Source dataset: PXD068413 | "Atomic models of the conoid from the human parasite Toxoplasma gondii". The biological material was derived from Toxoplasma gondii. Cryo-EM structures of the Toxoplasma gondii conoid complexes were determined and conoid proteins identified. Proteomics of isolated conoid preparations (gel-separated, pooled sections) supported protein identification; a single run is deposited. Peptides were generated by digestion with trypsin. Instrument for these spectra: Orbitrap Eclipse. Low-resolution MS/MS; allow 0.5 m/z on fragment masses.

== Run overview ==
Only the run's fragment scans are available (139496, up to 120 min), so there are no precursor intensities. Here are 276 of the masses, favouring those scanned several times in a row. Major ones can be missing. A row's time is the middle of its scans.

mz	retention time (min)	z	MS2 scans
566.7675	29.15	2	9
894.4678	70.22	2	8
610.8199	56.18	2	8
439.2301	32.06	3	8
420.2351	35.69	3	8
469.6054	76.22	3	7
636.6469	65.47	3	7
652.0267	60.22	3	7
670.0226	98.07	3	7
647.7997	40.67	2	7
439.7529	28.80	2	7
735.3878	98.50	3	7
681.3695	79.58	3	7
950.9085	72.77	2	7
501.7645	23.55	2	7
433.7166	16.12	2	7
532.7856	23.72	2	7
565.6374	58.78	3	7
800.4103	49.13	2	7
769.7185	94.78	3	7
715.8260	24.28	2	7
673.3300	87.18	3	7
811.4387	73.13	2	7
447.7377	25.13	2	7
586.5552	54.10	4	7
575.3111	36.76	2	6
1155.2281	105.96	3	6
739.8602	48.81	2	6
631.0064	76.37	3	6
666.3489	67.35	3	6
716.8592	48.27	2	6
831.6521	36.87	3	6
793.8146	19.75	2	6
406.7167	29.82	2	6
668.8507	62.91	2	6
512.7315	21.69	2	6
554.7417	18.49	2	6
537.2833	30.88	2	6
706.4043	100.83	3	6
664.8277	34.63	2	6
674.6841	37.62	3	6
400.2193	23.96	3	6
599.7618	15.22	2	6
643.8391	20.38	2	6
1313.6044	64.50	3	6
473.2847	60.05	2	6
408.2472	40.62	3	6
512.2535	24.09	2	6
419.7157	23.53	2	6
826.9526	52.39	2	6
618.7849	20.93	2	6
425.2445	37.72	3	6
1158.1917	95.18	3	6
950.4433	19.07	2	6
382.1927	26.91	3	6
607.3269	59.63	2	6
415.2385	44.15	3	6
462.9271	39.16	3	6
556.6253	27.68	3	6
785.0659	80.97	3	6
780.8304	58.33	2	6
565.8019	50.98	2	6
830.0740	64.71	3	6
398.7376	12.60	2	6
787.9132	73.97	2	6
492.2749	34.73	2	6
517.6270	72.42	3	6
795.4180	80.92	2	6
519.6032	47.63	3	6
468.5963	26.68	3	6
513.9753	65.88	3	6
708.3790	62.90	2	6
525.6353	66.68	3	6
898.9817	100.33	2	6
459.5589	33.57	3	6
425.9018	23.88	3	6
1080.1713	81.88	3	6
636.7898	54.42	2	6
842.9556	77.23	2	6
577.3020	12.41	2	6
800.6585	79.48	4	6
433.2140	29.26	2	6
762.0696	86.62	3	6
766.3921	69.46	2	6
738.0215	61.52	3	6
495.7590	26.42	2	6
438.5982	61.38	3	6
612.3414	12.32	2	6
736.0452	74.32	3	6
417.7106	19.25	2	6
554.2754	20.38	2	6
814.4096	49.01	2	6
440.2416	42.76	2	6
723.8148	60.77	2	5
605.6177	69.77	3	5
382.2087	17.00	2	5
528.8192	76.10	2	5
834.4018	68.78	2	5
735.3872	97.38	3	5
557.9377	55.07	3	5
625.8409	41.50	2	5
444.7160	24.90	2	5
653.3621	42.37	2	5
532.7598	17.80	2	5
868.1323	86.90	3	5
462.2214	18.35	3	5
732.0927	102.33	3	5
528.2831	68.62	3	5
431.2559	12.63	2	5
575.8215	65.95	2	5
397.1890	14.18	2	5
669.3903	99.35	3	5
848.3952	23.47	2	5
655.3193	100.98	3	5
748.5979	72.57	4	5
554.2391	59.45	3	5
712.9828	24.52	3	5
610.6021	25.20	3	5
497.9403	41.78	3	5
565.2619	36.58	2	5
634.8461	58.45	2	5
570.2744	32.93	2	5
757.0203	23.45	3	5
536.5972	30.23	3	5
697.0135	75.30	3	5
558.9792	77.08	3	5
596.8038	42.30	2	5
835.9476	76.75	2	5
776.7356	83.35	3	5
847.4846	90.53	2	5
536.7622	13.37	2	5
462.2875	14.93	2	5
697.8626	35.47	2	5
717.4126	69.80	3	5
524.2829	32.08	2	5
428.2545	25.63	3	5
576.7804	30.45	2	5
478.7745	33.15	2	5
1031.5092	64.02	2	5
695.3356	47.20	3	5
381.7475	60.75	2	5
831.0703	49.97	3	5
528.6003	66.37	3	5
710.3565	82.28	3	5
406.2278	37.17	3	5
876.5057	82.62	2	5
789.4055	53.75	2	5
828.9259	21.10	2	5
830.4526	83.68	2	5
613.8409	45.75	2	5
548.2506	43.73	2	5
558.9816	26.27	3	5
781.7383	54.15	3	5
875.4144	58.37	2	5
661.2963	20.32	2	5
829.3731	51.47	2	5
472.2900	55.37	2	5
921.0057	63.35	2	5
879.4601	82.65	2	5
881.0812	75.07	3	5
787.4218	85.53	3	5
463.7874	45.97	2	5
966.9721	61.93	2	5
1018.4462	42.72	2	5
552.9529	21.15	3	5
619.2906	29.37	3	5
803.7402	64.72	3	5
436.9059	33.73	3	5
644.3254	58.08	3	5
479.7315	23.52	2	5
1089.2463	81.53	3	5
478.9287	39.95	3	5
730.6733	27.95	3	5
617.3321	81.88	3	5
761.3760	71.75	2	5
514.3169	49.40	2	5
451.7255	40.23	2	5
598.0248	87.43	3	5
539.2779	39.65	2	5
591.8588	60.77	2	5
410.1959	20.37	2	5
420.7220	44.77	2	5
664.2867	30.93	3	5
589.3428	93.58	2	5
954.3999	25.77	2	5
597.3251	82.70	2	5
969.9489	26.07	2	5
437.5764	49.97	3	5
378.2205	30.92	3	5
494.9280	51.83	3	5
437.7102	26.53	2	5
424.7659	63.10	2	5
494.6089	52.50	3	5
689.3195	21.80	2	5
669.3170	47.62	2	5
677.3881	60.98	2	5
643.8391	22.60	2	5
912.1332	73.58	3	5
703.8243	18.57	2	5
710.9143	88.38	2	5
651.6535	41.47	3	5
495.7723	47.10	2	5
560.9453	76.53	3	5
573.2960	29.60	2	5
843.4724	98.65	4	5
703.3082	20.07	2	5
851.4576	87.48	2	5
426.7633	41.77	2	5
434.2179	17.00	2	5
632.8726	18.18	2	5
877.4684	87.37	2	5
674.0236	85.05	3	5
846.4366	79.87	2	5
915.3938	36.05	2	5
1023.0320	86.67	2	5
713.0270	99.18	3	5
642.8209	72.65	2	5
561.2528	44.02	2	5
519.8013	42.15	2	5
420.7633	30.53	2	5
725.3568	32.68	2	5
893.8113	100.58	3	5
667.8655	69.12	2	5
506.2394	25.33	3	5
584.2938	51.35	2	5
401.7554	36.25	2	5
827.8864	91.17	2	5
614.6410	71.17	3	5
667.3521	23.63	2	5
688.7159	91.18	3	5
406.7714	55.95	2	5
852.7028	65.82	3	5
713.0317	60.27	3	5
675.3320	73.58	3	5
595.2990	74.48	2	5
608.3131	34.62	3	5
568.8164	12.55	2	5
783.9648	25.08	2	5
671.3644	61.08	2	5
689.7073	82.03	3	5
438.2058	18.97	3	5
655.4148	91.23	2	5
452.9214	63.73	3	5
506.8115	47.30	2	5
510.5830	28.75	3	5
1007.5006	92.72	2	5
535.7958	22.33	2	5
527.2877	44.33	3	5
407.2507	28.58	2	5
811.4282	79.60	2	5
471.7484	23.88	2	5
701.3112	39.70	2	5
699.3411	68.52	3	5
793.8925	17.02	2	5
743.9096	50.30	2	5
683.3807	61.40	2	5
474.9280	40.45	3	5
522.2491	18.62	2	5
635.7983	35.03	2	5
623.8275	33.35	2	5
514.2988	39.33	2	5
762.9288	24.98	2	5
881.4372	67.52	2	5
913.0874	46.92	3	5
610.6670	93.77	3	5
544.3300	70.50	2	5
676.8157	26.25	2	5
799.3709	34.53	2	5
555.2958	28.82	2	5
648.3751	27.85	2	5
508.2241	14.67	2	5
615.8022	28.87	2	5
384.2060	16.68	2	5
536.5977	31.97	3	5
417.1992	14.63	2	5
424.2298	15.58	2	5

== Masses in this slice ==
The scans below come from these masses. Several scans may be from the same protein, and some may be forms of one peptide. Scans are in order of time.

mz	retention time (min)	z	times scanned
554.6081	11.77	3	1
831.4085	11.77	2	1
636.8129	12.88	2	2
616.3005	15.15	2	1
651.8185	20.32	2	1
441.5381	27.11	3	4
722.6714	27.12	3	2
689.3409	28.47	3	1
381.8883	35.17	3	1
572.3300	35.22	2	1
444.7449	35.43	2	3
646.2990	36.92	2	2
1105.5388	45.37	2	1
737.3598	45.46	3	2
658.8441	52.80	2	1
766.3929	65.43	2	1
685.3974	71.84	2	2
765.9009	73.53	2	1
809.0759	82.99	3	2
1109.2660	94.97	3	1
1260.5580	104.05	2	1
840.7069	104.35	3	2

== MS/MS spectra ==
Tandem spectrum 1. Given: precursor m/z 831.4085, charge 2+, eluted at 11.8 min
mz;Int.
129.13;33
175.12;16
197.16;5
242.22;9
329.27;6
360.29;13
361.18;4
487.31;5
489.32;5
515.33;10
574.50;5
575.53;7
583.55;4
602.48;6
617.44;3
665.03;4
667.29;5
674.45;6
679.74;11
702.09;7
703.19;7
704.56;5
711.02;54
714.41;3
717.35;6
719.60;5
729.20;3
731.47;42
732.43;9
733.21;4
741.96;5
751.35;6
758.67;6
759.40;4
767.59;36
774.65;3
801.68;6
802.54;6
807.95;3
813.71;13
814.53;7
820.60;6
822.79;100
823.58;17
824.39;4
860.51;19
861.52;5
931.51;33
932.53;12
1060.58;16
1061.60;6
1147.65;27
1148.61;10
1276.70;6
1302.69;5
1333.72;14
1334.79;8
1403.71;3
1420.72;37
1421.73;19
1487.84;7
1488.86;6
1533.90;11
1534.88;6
What each peak is: 175.12 y1+ +R, 360.29 y3+ +GK, 489.32 y4+ +E, 617.44 y5+ +Q, 674.45 y6+ +G, 860.51 y8+ +EG, 931.51 y9+ +A, 1060.58 y10+ +E, 1147.65 y11+ +S, 1276.70 y12+ +E, 1333.72 y13+ +G, 667.29 y13++, 1420.72 y14+ +S, 711.02 y14++, 1533.90 y15+ +L, 767.59 y15++, 242.22 b2+ +KL, 329.27 b3+ +S, 515.33 b5+ +GE, 602.48 b6+ +S, 802.54 b8+ +EA, 1302.69 b13+, 1487.84 b15+ +GK, 1403.71 y14-NH3+, 487.31 a5+, 731.47 y7+ or b7+, 822.79 precursor-H2O++, 361.18 y3+ isotope, 861.52 y8+ isotope, 932.53 y9+ isotope, 1061.60 y10+ isotope, 1148.61 y11+ isotope, 1334.79 y13+ isotope, 1421.73 y14+ isotope, 1488.86 b15+ isotope, 1534.88 y15+ isotope
Candidate: KLSGESEAEGGQEGKR
Estimated confidence: 99%
Not ruled out: -
Protein: Uncharacterized protein (TGRH88_077760, A0A7J6K4S4)

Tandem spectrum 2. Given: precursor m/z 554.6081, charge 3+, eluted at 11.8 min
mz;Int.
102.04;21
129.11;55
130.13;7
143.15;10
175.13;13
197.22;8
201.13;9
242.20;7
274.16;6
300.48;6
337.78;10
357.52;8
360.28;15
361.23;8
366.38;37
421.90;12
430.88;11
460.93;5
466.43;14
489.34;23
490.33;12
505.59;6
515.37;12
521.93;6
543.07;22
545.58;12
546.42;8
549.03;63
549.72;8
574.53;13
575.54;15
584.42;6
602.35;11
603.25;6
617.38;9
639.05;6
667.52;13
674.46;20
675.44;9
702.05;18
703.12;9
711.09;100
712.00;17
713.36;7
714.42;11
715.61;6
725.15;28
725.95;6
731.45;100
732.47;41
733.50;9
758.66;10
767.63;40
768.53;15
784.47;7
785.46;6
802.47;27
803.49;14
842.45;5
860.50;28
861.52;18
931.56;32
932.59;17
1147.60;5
The same neutral mass as scan 1, at another charge and at about the same time. Shared peaks include scan 1's y4+, y5+, y6+, y8+, y11+, y13++, y14++ and y15++.
What each peak is: 175.13 y1+ +R, 360.28 y3+ +GK, 489.34 y4+ +E, 617.38 y5+ +Q, 674.46 y6+ +G, 337.78 y6++, 860.50 y8+ +EG, 430.88 y8++, 1147.60 y11+ +SEA, 574.53 y11++, 639.05 y12++ +E, 667.52 y13++ +G, 711.09 y14++ +S, 767.63 y15++ +L, 242.20 b2+ +KL, 515.37 b5+ +SGE, 602.35 b6+ +S, 802.47 b8+ +EA, 842.45 y8-H2O+, 421.90 y8-H2O++, 521.93 y10-H2O++, 702.05 y14-H2O++, 758.66 y15-H2O++, 584.42 b6-H2O+, 784.47 b8-H2O+, 366.38 b7++ or y7++, 466.43 y9++ or b9++, 714.42 b7-NH3+ or y7-NH3+, 731.45 y7+ or b7+, 931.56 y9+ or b9+, 549.03 precursor-H2O+++, 603.25 b6+ isotope, 675.44 y6+ isotope, 803.49 b8+ isotope, 861.52 y8+ isotope
Candidate: KLSGESEAEGGQEGKR
Estimated confidence: 99%
Not ruled out: -
Protein: Uncharacterized protein (TGRH88_077760, A0A7J6K4S4)

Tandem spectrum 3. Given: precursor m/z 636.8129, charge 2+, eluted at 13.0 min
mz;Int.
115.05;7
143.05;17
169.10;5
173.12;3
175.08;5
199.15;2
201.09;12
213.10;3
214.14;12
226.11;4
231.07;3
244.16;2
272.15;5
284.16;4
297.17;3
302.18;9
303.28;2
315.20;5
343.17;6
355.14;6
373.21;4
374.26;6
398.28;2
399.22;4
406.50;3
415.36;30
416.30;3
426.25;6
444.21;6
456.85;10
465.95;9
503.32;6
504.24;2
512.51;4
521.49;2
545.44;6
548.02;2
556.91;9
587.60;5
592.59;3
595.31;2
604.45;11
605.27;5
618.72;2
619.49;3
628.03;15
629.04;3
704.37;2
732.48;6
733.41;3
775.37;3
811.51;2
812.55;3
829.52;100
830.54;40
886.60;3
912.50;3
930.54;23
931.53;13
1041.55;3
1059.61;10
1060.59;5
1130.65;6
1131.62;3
What each peak is: 175.08 y1+ +R, 303.28 y2+ +Q, 374.26 y3+ +A, 503.32 y4+ +E, 604.45 y5+ +T, 732.48 y6+ +Q, 829.52 y7+ +P, 415.36 y7++, 930.54 y8+ +T, 465.95 y8++, 1059.61 y9+ +E, 1130.65 y10+ +A, 143.05 b2+ +AA, 214.14 b3+ +A, 343.17 b4+ +E, 444.21 b5+ +T, 811.51 y7-H2O+, 812.55 y7-NH3+, 912.50 y8-H2O+, 456.85 y8-H2O++, 1041.55 y9-H2O+, 556.91 y10-H2O++, 426.25 b5-H2O+, 315.20 a4+, 628.03 precursor-H2O++, 504.24 y4+ isotope, 605.27 y5+ isotope, 733.41 y6+ isotope, 830.54 y7+ isotope, 931.53 y8+ isotope, 1060.59 y9+ isotope, 1131.62 y10+ isotope
Candidate: AAAETPQTEAQR
Estimated confidence: 99%
Not ruled out: -
Protein: Uncharacterized protein (TGRH88_077760, A0A7J6K4S4)

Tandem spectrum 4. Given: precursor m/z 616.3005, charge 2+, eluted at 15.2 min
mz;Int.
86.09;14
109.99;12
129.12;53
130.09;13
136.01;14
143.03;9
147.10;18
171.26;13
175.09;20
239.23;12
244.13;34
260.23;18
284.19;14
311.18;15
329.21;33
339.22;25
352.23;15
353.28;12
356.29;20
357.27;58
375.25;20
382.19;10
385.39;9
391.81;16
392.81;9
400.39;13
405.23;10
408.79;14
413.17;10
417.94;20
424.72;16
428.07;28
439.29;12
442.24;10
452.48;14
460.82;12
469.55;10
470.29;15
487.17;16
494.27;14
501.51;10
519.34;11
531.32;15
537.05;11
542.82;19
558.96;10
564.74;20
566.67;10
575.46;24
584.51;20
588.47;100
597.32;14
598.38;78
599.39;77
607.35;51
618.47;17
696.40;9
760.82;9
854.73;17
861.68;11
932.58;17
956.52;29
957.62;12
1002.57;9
What each peak is: 175.09 y1+ +R, 932.58 y9+, 531.32 y10++ +E, 171.26 b2+ +AV, 428.07 b5+ +EAG, 598.38 b7+ +AV, 143.03 a2+, 607.35 precursor-H2O++
Candidate: AVEAGAVQSEDR
Estimated confidence: 60%
Not ruled out: anything else [40%]
Protein: Pre-mRNA-splicing regulator WTAP (TGRH88_024340, A0A7J6KAN2), if the peptide is right

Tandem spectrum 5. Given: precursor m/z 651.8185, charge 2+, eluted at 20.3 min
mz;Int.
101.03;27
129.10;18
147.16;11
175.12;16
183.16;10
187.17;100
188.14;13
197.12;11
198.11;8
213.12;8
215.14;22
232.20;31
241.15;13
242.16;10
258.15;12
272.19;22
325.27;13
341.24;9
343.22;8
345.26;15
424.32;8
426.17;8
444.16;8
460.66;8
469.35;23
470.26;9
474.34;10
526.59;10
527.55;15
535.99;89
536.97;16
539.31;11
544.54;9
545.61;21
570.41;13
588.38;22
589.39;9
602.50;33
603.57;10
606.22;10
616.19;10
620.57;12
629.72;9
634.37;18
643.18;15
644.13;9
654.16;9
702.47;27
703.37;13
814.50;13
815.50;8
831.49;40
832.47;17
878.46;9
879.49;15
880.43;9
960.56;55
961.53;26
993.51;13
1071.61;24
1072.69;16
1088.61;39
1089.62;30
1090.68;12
What each peak is: 175.12 y1+ +R, 232.20 y2+ +G, 345.26 y3+ +L, 474.34 y4+ +E, 588.38 y5+ +N, 702.47 y6+ +N, 831.49 y7+ +E, 960.56 y8+ +E, 1088.61 y9+ +Q, 215.14 b2+ +TL, 343.22 b3+ +Q, 1071.61 b9+, 570.41 y5-H2O+, 535.99 y9-H2O++, 197.12 b2-H2O+, 325.27 b3-H2O+, 187.17 a2+, 444.16 a4+, 643.18 precursor-H2O++, 589.39 y5+ isotope, 703.37 y6+ isotope, 832.47 y7+ isotope, 961.53 y8+ isotope, 1072.69 b9+ isotope, 1089.62 y9+ isotope
Candidate: TLQEENNELGR
Estimated confidence: 99%
Not ruled out: -
Protein: Pre-mRNA-splicing regulator WTAP (TGRH88_024340, A0A7J6KAN2)

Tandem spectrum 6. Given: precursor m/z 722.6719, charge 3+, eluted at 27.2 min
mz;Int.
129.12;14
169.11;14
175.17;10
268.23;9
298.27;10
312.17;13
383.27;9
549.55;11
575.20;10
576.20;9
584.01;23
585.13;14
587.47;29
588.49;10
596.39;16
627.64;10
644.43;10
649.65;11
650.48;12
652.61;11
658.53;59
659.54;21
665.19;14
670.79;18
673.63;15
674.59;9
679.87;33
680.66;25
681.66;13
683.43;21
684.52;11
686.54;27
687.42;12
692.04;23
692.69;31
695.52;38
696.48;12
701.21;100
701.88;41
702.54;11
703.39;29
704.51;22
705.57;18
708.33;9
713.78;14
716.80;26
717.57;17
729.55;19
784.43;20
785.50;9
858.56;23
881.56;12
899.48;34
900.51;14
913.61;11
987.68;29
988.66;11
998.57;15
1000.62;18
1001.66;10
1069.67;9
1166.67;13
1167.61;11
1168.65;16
What each peak is: 175.17 y1+ +R, 596.39 y5+, 683.43 y6+ +S, 784.43 y7+ +T, 899.48 y8+ +D, 998.57 y9+ +V, 1166.67 y11+ +PA, 584.01 y11++, 627.64 y12++ +S, 703.39 b6+, 913.61 b8+ +PL, 1000.62 b9+ +S, 549.55 b10++ +P, 1168.65 b11+ +A, 692.04 b13++ +VD, 987.68 b19-H2O++, 1069.67 y10+ or a10+, 716.80 precursor-H2O+++, 684.52 y6+ isotope, 785.50 y7+ isotope, 900.51 y8+ isotope, 1001.66 b9+ isotope, 1167.61 y11+ isotope
Candidate: KDTTEQPLSPAVDTSSSSC[+57.0215]R
Estimated confidence: 99%
Not ruled out: -
Protein: Uncharacterized protein (TGRH88_077760, A0A7J6K4S4)

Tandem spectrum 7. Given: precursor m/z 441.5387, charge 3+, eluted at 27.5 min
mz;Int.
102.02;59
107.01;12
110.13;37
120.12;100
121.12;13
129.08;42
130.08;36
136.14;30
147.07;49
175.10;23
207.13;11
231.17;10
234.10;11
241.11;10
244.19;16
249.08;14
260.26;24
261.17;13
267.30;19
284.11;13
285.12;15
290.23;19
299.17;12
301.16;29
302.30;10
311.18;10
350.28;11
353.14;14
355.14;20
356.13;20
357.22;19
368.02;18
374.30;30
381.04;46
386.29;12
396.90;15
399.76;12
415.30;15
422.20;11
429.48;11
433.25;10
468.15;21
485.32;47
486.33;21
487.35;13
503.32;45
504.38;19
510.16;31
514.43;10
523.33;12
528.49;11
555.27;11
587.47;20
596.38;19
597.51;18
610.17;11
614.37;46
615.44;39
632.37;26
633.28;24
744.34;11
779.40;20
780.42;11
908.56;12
What each peak is: none made
Candidate: none found

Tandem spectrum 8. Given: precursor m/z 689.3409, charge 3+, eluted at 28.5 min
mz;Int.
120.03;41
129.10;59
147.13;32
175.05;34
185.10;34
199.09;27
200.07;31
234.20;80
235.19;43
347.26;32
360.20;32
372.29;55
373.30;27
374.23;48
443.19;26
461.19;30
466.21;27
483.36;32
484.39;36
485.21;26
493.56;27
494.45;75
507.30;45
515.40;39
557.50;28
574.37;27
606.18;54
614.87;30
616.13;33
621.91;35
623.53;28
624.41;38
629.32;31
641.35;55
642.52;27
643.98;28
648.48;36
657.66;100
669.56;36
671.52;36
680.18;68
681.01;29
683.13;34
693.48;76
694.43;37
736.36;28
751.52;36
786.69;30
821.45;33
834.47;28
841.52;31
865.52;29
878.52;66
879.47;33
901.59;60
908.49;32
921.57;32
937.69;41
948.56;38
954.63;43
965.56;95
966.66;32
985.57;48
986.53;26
What each peak is: 360.20 y3+ +GQR, 507.30 y4+ +M[+15.9949], 693.48 y6+ +SV, 821.45 y7+ +Q, 878.52 y8+ +G, 965.56 y9+ +S, 483.36 y9++, 954.63 b9+, 623.53 b12++ or b6-H2O+, 120.03 imm. F, 694.43 y6+ isotope, 879.47 y8+ isotope, 966.66 y9+ isotope
Candidate: AKEQLAAQNFSGQSVM[+15.9949]GQR
Estimated confidence: 99%
Not ruled out: -
Protein: Pre-mRNA-splicing regulator WTAP (TGRH88_024340, A0A7J6KAN2)

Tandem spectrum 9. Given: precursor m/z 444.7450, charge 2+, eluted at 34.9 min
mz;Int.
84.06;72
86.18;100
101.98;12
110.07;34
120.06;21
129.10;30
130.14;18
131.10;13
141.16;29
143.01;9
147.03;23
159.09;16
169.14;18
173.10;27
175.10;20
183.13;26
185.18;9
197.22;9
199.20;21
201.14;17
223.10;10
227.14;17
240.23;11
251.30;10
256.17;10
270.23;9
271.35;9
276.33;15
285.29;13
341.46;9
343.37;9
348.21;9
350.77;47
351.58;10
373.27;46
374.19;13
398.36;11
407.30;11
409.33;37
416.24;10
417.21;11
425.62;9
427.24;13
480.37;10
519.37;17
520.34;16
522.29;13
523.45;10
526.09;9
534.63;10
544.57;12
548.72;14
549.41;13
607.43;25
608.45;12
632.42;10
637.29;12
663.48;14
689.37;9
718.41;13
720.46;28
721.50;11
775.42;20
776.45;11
What each peak is: 147.03 y1+ +K, 276.33 y2+ +E, 373.27 y3+ +P, 520.34 y4+ +F, 607.43 y5+ +S, 720.46 y6+ +L, 409.33 y7++ +P, 169.14 b2+ +AP, 141.16 a2+, 86.18 imm. L/I, 120.06 imm. F, 374.19 y3+ isotope, 608.45 y5+ isotope, 721.50 y6+ isotope
Candidate: APLSFPEK
Estimated confidence: 99%
Not ruled out: -
Protein: Uncharacterized protein (TGRH88_077760, A0A7J6K4S4)

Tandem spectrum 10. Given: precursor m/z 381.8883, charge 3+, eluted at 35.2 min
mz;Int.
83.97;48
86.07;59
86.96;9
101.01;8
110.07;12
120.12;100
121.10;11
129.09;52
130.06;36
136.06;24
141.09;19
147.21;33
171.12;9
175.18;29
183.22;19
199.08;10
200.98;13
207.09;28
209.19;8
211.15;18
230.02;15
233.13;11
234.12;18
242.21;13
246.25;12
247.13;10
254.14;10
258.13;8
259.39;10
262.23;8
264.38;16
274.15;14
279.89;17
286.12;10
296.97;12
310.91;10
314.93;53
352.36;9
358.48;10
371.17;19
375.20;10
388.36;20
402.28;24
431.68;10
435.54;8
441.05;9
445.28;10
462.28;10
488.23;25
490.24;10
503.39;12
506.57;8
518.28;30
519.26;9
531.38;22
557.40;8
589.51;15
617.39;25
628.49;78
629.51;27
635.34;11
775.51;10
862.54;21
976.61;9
Compared with scan 9, this peptide measures about 255.17 Da heavier. Shifted by that mass: that scan's y1+ to 402.28 (y3+ here), y2+ to 531.38 (y4+ here), y3+ to 628.49 (y5+ here), y4+ to 775.51 (y6+ here), y5+ to 862.54 (y7+ here).
What each peak is: 175.18 y1+ +R, 274.15 y2+ +V, 402.28 y3+ +K, 531.38 y4+ +E, 628.49 y5+ +P, 314.93 y5++, 775.51 y6+ +F, 388.36 y6++, 862.54 y7+ +S, 86.07 imm. L/I, 120.12 imm. F, 629.51 y5+ isotope
Candidate: APLSFPEKVR
Estimated confidence: 99%
Not ruled out: -
Protein: Uncharacterized protein (TGRH88_077760, A0A7J6K4S4)

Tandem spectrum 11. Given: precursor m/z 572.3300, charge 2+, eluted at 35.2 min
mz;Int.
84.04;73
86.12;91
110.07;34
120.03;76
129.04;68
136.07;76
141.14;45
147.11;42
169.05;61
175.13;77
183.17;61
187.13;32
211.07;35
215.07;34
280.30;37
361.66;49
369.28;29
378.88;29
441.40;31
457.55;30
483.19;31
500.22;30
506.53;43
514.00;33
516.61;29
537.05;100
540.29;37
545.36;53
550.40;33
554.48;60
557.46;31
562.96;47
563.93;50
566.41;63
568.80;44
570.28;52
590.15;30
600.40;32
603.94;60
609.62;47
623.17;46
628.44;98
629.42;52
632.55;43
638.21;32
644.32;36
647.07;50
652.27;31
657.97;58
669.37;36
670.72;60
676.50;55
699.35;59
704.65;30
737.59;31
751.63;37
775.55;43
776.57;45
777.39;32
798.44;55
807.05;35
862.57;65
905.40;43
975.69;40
The same neutral mass as scan 10, in a different charge state and at about the same time. Shared peaks include scan 10's y1+, y5+, y6+ and y7+.
What each peak is: 175.13 y1+ +R, 628.44 y5+, 775.55 y6+ +F, 862.57 y7+ +S, 975.69 y8+ +L, 537.05 y9++ +P, 169.05 b2+ +AP, 369.28 b4+ +LS, 516.61 b5+ +F, 141.14 a2+, 86.12 imm. L/I, 120.03 imm. F, 629.42 y5+ isotope
Candidate: APLSFPEKVR
Estimated confidence: 99%
Not ruled out: -
Protein: Uncharacterized protein (TGRH88_077760, A0A7J6K4S4)

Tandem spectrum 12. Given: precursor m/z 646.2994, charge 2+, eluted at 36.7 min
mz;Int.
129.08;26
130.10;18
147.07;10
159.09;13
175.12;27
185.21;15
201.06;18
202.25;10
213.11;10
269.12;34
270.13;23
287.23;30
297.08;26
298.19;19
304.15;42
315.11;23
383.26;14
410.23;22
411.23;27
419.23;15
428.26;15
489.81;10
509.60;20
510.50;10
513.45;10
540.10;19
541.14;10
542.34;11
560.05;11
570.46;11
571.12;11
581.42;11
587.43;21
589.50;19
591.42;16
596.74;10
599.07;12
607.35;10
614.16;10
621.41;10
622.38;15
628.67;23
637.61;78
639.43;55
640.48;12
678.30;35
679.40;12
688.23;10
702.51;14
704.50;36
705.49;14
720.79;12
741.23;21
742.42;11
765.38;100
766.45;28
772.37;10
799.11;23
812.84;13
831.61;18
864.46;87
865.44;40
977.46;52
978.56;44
What each peak is: 175.12 y1+ +R, 304.15 y2+ +E, 419.23 y3+ +D, 678.30 y6+ +SGD, 765.38 y7+ +S, 383.26 y7++, 864.46 y8+ +V, 977.46 y9+ +I, 315.11 b2+ +QW, 428.26 b3+ +I, 297.08 b2-H2O+, 410.23 b3-H2O+, 411.23 b3-NH3+, 287.23 a2+, 637.61 precursor-H2O++, 159.09 imm. W, 679.40 y6+ isotope, 766.45 y7+ isotope, 865.44 y8+ isotope
Candidate: QWIVSSGDDER
Estimated confidence: 99%
Not ruled out: -
Protein: Uncharacterized protein (TGRH88_077760, A0A7J6K4S4)

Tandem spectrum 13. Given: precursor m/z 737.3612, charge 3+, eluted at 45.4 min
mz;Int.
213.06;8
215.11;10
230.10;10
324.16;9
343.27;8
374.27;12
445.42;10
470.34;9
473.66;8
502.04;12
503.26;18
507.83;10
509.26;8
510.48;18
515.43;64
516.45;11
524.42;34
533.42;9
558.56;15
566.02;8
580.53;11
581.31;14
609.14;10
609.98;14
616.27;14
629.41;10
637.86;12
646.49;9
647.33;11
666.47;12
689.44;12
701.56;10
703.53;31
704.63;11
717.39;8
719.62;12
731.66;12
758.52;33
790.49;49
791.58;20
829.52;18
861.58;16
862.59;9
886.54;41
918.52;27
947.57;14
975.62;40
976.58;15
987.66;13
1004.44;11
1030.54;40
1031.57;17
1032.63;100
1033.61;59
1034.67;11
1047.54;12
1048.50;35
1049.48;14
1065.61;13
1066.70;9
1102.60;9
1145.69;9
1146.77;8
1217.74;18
What each peak is: 374.27 y3+ +NLK, 503.26 y4+ +E, 703.53 y6+ +SL, 790.49 y7+ +S, 861.58 y8+ +A, 918.52 y9+ +G, 975.62 y10+ +G, 1145.69 y12+ +LG, 230.10 b2+ +QT, 1065.61 b11+, 533.42 b11++, 343.27 y6-H2O++, 509.26 b5-H2O+, 717.39 b7-H2O+, 1047.54 b11-H2O+, 524.42 b11-H2O++, 637.86 b14-H2O++, 666.47 b15-H2O++, 1032.63 y11+ or b22++, 731.66 precursor-H2O+++, 704.63 y6+ isotope, 791.58 y7+ isotope, 862.59 y8+ isotope, 976.58 y10+ isotope, 1066.70 b11+ isotope
Candidate: QTEPAHADGGTLGGGASSLENLK
Estimated confidence: 99%
Not ruled out: -
Protein: Uncharacterized protein (TGRH88_077760, A0A7J6K4S4)

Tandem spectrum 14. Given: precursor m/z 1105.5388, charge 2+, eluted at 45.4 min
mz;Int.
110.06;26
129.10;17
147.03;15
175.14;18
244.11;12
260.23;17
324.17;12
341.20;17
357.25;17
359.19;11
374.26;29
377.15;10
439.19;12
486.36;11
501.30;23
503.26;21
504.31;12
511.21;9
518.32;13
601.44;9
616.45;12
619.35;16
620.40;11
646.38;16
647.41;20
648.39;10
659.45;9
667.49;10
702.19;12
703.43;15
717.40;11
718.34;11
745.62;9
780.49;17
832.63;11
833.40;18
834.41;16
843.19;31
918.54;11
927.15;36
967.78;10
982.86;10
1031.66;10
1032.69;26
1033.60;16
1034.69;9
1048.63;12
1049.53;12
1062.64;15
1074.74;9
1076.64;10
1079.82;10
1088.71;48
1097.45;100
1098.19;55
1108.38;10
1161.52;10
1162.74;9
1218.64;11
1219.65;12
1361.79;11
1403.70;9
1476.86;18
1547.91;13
The same neutral mass as scan 13, at another charge and at about the same time. Recurring here: that scan's y3+, y4+, y6+ and y9+.
What each peak is: 147.03 y1+ +K, 260.23 y2+ +L, 374.26 y3+ +N, 503.26 y4+ +E, 616.45 y5+ +L, 703.43 y6+ +S, 918.54 y9+ +GAS, 359.19 b3+ +QTE, 129.10 y1-H2O+, 357.25 y3-NH3+, 486.36 y4-NH3+, 341.20 b3-H2O+, 439.19 b4-NH3+, 646.38 b6-H2O+, 717.40 b7-H2O+, 718.34 b7-NH3+, 833.40 b8-NH3+, 1161.52 b12-NH3+, 1218.64 b13-NH3+, 1403.70 b16-NH3+, 1097.45 precursor-NH3++, 110.06 imm. H
Candidate: QTEPAHADGGTLGGGASSLENLK
Estimated confidence: 90%
Not ruled out: -
Protein: Uncharacterized protein (TGRH88_077760, A0A7J6K4S4)

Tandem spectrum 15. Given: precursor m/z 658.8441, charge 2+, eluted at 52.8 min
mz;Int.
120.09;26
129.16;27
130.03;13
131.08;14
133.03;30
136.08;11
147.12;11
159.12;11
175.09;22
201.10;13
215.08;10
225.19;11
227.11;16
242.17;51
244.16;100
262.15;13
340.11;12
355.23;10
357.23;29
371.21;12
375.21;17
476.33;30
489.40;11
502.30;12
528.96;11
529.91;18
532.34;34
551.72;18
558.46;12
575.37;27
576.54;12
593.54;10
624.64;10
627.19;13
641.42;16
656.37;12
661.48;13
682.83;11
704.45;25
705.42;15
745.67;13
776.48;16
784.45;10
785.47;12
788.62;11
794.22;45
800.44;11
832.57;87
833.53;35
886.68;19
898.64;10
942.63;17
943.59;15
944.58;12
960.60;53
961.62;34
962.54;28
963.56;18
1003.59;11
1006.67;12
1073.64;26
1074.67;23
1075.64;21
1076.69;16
What each peak is: 175.09 y1+ +R, 375.21 y3+ +SL, 476.33 y4+ +T, 575.37 y5+ +V, 704.45 y6+ +E, 832.57 y7+ +Q, 960.60 y8+ +Q, 1073.64 y9+ +L, 244.16 b2+ +DQ, 357.23 b3+ +L, 227.11 b2-NH3+, 340.11 b3-NH3+, 942.63 b8+ or y8-H2O+, 576.54 y5+ isotope, 705.42 y6+ isotope, 833.53 y7+ isotope, 961.62 y8+ isotope
Candidate: DQLQQEVTSLR
Estimated confidence: 99%
Not ruled out: -
Protein: Pre-mRNA-splicing regulator WTAP (TGRH88_024340, A0A7J6KAN2)

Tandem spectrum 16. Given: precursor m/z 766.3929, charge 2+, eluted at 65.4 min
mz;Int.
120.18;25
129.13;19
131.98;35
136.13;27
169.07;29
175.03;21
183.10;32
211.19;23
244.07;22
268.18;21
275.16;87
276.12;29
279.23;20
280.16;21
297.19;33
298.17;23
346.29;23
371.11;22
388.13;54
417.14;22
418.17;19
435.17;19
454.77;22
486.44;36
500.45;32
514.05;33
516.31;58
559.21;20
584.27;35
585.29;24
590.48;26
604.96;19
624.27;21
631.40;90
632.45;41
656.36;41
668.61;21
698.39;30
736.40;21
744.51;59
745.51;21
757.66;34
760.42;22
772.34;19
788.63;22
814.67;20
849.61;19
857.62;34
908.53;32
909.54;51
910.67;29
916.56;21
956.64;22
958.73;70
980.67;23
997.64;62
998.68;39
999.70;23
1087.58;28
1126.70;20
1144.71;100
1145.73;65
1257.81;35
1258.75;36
What each peak is: 346.29 y3+ +QAK, 516.31 y5+ +GL, 631.40 y6+ +N[+0.9840], 744.51 y7+ +L, 857.62 y8+ +L, 958.73 y9+ +T, 1087.58 y10+ +E, 1144.71 y11+ +G, 1257.81 y12+ +L, 275.16 b2+ +NC[+57.0215], 388.13 b3+ +L, 129.13 y1-H2O+, 1126.70 y11-H2O+, 371.11 b3-NH3+, 760.42 a7+, 757.66 precursor-H2O++, 632.45 y6+ isotope, 745.51 y7+ isotope, 1145.73 y11+ isotope
Candidate: NC[+57.0215]LGETLLN[+0.9840]GLQAK
Estimated confidence: 99%
Not ruled out: -
Protein: Uncharacterized protein (TGRH88_077760, A0A7J6K4S4)

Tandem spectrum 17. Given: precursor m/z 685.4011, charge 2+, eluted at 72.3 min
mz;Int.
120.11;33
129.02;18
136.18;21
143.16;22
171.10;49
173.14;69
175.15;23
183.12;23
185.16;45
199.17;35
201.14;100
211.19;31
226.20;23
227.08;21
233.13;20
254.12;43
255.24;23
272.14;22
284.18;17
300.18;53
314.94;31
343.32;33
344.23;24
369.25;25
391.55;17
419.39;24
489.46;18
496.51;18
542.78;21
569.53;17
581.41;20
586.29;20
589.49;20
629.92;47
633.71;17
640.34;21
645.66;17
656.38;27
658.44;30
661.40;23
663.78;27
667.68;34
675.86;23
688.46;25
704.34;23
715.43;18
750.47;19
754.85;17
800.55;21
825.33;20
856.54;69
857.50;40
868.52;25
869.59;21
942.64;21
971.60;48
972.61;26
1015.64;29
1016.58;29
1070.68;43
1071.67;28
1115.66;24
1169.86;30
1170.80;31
What each peak is: 589.49 y5+, 688.46 y6+ +V, 856.54 y8+ +PA, 971.60 y9+ +D, 1070.68 y10+ +V, 1169.86 y11+ +V, 201.14 b2+ +TV, 300.18 b3+ +V, 868.52 b9+, 183.12 b2-H2O+, 173.14 a2+, 272.14 a3+, 857.50 y8+ isotope, 972.61 y9+ isotope, 1071.67 y10+ isotope
Candidate: TVVVDPAVSLEIK
Estimated confidence: 95%
Not ruled out: -
Protein: Pre-mRNA-splicing regulator WTAP (TGRH88_024340, A0A7J6KAN2)

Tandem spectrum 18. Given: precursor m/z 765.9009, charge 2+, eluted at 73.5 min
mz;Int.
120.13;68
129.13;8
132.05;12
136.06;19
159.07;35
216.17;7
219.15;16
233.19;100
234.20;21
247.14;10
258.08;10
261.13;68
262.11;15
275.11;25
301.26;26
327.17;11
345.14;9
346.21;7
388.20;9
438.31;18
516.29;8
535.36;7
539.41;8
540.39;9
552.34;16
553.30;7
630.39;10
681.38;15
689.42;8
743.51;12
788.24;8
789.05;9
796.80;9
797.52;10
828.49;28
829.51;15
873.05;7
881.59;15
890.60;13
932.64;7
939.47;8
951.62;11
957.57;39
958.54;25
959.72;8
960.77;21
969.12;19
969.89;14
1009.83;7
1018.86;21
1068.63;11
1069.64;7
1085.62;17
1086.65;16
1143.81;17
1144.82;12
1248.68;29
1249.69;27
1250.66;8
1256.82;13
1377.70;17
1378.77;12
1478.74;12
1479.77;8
Against scan 16, this peptide measures about 0.98 Da lighter. The peaks in common include that scan's b2+, b3+ and y5+.
What each peak is: 516.29 y5+, 630.39 y6+ +N, 743.51 y7+ +L, 957.57 y9+ +TL, 1143.81 y11+ +GE, 1256.82 y12+ +L, 275.11 b2+ +NC[+57.0215], 388.20 b3+ +L, 788.24 b7+, 129.13 y1-H2O+, 1068.63 y10-H2O+, 258.08 b2-NH3+, 247.14 a2+, 958.54 y9+ isotope, 1144.82 y11+ isotope
Candidate: NC[+57.0215]LGETLLNGLQAK
Estimated confidence: 90%
Not ruled out: -
Protein: Uncharacterized protein (TGRH88_077760, A0A7J6K4S4)

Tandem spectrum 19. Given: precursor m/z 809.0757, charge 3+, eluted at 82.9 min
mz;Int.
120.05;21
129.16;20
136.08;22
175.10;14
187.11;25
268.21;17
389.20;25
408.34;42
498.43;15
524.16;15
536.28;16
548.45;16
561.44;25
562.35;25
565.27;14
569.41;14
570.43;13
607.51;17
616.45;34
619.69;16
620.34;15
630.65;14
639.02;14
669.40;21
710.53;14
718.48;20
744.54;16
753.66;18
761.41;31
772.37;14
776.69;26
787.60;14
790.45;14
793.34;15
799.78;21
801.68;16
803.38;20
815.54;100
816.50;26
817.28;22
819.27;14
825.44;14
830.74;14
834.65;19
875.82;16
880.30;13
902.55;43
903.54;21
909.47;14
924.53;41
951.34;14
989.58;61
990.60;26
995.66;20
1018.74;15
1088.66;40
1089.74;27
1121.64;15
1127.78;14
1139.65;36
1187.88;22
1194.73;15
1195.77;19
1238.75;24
What each peak is: 562.35 y5+, 718.48 y7+ +GV, 815.54 y8+ +P, 408.34 y8++, 902.55 y9+ +S, 989.58 y10+ +S, 1088.66 y11+ +V, 389.20 b3+ +FLQ, 536.28 b4+ +F, 825.44 b6+ +C[+57.0215]E, 924.53 b7+ +V, 995.66 b8+ +A, 1238.75 b11+ +SGV, 669.40 b12++ +V, 129.16 y1-H2O+, 1121.64 b10-H2O+, 753.66 b14-H2O++, 1139.65 b10+ or y22++, 803.38 precursor-H2O+++, 816.50 y8+ isotope, 903.54 y9+ isotope, 990.60 y10+ isotope, 1089.74 y11+ isotope
Candidate: FLQFC[+57.0215]EVASGVVVSSPGVSAEQK
Estimated confidence: 99%
Not ruled out: -
Protein: Uncharacterized protein (TGRH88_077760, A0A7J6K4S4)

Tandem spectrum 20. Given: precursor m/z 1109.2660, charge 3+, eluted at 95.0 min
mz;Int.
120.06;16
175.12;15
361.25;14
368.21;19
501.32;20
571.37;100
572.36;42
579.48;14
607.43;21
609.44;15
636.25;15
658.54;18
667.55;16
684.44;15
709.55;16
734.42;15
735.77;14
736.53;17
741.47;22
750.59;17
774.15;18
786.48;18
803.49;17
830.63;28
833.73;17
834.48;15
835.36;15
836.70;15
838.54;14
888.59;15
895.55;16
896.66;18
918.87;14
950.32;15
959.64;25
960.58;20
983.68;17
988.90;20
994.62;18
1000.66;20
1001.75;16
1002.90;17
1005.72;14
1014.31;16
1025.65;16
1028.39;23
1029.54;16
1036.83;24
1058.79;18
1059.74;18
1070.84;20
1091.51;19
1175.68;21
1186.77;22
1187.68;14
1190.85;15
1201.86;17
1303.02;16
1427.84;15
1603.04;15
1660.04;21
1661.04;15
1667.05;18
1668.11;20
What each peak is: 175.12 y1+ +R, 361.25 y2+ +W, 571.37 y4+ +PL, 684.44 y5+ +I, 741.47 y6+ +G, 888.59 y7+ +M[+15.9949], 959.64 y8+ +A, 1058.79 y9+ +V, 1186.77 y10+ +Q, 1427.84 y12+ +QL, 1667.05 y15+ +PAA, 1025.65 y19++, 607.43 b5+, 803.49 b7+ +PV, 1175.68 b11+, 774.15 b15++, 1660.04 b16+ +L, 830.63 b16++, 950.32 b19++ +PAA, 1014.31 b20++ +Q, 1070.84 b21++ +L, 786.48 b7-NH3+, 579.48 a5+ or b11-H2O++, 667.55 b13++ or y5-NH3+, 572.36 y4+ isotope, 1187.68 y10+ isotope, 1661.04 b16+ isotope, 1668.11 y15+ isotope
Candidate: LQVEHPVSEGVTGVNLPAAQLQVAM[+15.9949]GIPLWR
Estimated confidence: 99%
Not ruled out: -
Protein: Acetyl-CoA carboxylase ACC1 (ACC1, S8FE00)

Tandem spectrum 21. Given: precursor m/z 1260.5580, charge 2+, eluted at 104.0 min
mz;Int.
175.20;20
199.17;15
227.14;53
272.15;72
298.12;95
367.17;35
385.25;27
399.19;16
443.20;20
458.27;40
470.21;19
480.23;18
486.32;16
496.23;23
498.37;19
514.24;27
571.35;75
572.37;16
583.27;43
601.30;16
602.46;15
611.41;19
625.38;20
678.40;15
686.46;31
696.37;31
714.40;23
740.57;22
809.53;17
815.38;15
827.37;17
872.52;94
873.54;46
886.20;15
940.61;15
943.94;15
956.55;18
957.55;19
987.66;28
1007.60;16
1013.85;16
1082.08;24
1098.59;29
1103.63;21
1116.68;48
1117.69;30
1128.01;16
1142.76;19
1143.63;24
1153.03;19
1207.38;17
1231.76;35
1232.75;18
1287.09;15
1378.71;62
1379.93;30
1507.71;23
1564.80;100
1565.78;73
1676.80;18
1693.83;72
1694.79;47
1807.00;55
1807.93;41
What each peak is: 175.20 y1+ +R, 272.15 y2+ +P, 458.27 y3+ +W, 571.35 y4+ +L, 686.46 y5+ +D, 815.38 y6+ +E, 872.52 y7+ +G, 987.66 y8+ +D, 1116.68 y9+ +E, 1231.76 y10+ +D, 1378.71 y11+ +F, 1507.71 y12+ +E, 1564.80 y13+ +G, 1693.83 y14+ +E, 1807.00 y15+ +L, 443.20 b4+, 514.24 b5+ +A, 601.30 b6+ +S, 714.40 b7+ +L, 827.37 b8+ +L, 956.55 b9+ +E, 1142.76 b11+ +GE, 1098.59 y9-H2O+, 1676.80 y14-NH3+, 1143.63 y20-H2O++, 199.17 b2-H2O+, 496.23 b5-H2O+, 583.27 b6-H2O+, 696.37 b7-H2O+, 809.53 b8-H2O+, 486.32 a5+, 572.37 y4+ isotope, 873.54 y7+ isotope, 1117.69 y9+ isotope, 1232.75 y10+ isotope, 1565.78 y13+ isotope, 1694.79 y14+ isotope, 1807.93 y15+ isotope
Candidate: DTPEASLLEGEFDEDGEDLWPR
Estimated confidence: 99%
Not ruled out: -
Protein: Uncharacterized protein (TGRH88_077760, A0A7J6K4S4)

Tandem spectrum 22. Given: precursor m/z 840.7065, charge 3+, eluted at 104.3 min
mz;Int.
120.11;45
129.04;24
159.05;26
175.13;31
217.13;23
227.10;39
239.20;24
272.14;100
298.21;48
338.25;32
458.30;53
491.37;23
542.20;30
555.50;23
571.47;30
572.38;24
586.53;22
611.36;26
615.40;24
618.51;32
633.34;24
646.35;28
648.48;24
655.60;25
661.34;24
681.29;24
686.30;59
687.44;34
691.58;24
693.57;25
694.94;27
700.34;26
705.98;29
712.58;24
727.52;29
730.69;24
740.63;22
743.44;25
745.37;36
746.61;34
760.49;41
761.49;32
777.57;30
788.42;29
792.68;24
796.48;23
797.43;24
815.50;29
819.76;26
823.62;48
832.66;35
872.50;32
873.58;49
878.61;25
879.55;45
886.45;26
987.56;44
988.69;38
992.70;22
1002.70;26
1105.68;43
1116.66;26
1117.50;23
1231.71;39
Same neutral mass as scan 21, at another charge and at about the same time. Recurring here: scan 21's y3+, y4+, y5+, y6+, y7+, y8+, y9+ and y10+.
What each peak is: 175.13 y1+ +R, 272.14 y2+ +P, 458.30 y3+ +W, 571.47 y4+ +L, 686.30 y5+ +D, 815.50 y6+ +E, 872.50 y7+ +G, 987.56 y8+ +D, 1116.66 y9+ +E, 1231.71 y10+ +D, 217.13 b2+ +DT, 797.43 y6-H2O+, 120.11 imm. F, 159.05 imm. W, 687.44 y5+ isotope, 1117.50 y9+ isotope
Candidate: DTPEASLLEGEFDEDGEDLWPR
Estimated confidence: 99%
Not ruled out: -
Protein: Uncharacterized protein (TGRH88_077760, A0A7J6K4S4)

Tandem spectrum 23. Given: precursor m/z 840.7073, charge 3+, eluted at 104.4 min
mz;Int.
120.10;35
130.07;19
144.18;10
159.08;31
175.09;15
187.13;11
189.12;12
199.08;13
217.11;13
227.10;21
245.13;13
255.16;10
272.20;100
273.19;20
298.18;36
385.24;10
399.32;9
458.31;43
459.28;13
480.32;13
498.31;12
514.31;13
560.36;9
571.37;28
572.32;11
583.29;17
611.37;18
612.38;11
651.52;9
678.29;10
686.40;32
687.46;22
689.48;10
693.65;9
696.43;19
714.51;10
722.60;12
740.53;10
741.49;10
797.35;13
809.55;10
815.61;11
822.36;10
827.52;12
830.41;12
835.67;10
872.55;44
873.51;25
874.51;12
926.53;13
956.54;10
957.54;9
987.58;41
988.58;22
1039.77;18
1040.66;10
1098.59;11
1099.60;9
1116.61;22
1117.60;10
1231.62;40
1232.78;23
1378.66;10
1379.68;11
The same neutral mass as scan 21, in a different charge state and at about the same time. Shared peaks include scan 21's y4+, y5+, y6+, y7+, y8+, y9+, y10+ and y11+.
What each peak is: 175.09 y1+ +R, 272.20 y2+ +P, 458.31 y3+ +W, 571.37 y4+ +L, 686.40 y5+ +D, 815.61 y6+ +E, 872.55 y7+ +G, 987.58 y8+ +D, 1116.61 y9+ +E, 1231.62 y10+ +D, 1378.66 y11+ +F, 1039.77 y18++, 217.11 b2+ +DT, 514.31 b5+ +PEA, 714.51 b7+ +SL, 827.52 b8+ +L, 956.54 b9+ +E, 1098.59 y9-H2O+, 199.08 b2-H2O+, 583.29 b6-H2O+, 696.43 b7-H2O+, 809.55 b8-H2O+, 189.12 a2+, 120.10 imm. F, 159.08 imm. W, 459.28 y3+ isotope, 572.32 y4+ isotope, 873.51 y7+ isotope, 988.58 y8+ isotope, 1099.60 y9-H2O+ isotope, 1117.60 y9+ isotope, 1232.78 y10+ isotope, 1379.68 y11+ isotope
Candidate: DTPEASLLEGEFDEDGEDLWPR
Estimated confidence: 99%
Not ruled out: -
Protein: Uncharacterized protein (TGRH88_077760, A0A7J6K4S4)

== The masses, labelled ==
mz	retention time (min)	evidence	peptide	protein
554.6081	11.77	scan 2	KLSGESEAEGGQEGKR	Uncharacterized protein (A0A7J6K4S4)
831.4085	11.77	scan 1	KLSGESEAEGGQEGKR	Uncharacterized protein (A0A7J6K4S4)
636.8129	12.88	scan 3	AAAETPQTEAQR	Uncharacterized protein (A0A7J6K4S4)
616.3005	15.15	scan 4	AVEAGAVQSEDR (uncertain)	Pre-mRNA-splicing regulator WTAP (A0A7J6KAN2), if the peptide is right
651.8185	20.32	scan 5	TLQEENNELGR	Pre-mRNA-splicing regulator WTAP (A0A7J6KAN2)
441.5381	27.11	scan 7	unassigned	-
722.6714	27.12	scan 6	KDTTEQPLSPAVDTSSSSC[+57.0215]R	Uncharacterized protein (A0A7J6K4S4)
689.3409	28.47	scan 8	AKEQLAAQNFSGQSVM[+15.9949]GQR	Pre-mRNA-splicing regulator WTAP (A0A7J6KAN2)
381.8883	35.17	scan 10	APLSFPEKVR	Uncharacterized protein (A0A7J6K4S4)
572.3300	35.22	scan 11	APLSFPEKVR	Uncharacterized protein (A0A7J6K4S4)
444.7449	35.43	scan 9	APLSFPEK	Uncharacterized protein (A0A7J6K4S4)
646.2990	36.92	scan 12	QWIVSSGDDER	Uncharacterized protein (A0A7J6K4S4)
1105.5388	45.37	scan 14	QTEPAHADGGTLGGGASSLENLK	Uncharacterized protein (A0A7J6K4S4)
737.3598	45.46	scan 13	QTEPAHADGGTLGGGASSLENLK	Uncharacterized protein (A0A7J6K4S4)
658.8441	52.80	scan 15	DQLQQEVTSLR	Pre-mRNA-splicing regulator WTAP (A0A7J6KAN2)
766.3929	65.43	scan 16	NC[+57.0215]LGETLLN[+0.9840]GLQAK	Uncharacterized protein (A0A7J6K4S4)
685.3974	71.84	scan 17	TVVVDPAVSLEIK	Pre-mRNA-splicing regulator WTAP (A0A7J6KAN2)
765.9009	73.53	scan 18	NC[+57.0215]LGETLLNGLQAK	Uncharacterized protein (A0A7J6K4S4)
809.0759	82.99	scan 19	FLQFC[+57.0215]EVASGVVVSSPGVSAEQK	Uncharacterized protein (A0A7J6K4S4)
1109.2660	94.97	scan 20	LQVEHPVSEGVTGVNLPAAQLQVAM[+15.9949]GIPLWR	ACC1
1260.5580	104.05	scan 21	DTPEASLLEGEFDEDGEDLWPR	Uncharacterized protein (A0A7J6K4S4)
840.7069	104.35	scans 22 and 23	DTPEASLLEGEFDEDGEDLWPR	Uncharacterized protein (A0A7J6K4S4)

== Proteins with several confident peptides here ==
- Scans 1, 2, 3, 6, 9, 10, 11, 12, 13, 14, 16, 18, 19, 21, 22 and 23: 10 peptides of Uncharacterized protein (TGRH88_077760, A0A7J6K4S4). These scans cover residues 131-150, 169-202, 275-286, 325-340, 374-410, 493-514 and 556-565 of its 683 residues.
- Scans 5, 8, 15 and 17: 4 peptides of Pre-mRNA-splicing regulator WTAP (TGRH88_024340, A0A7J6KAN2). These scans cover residues 112-124, 140-158, 165-175 and 239-249 of its 442 residues. Scan 4 may belong here too.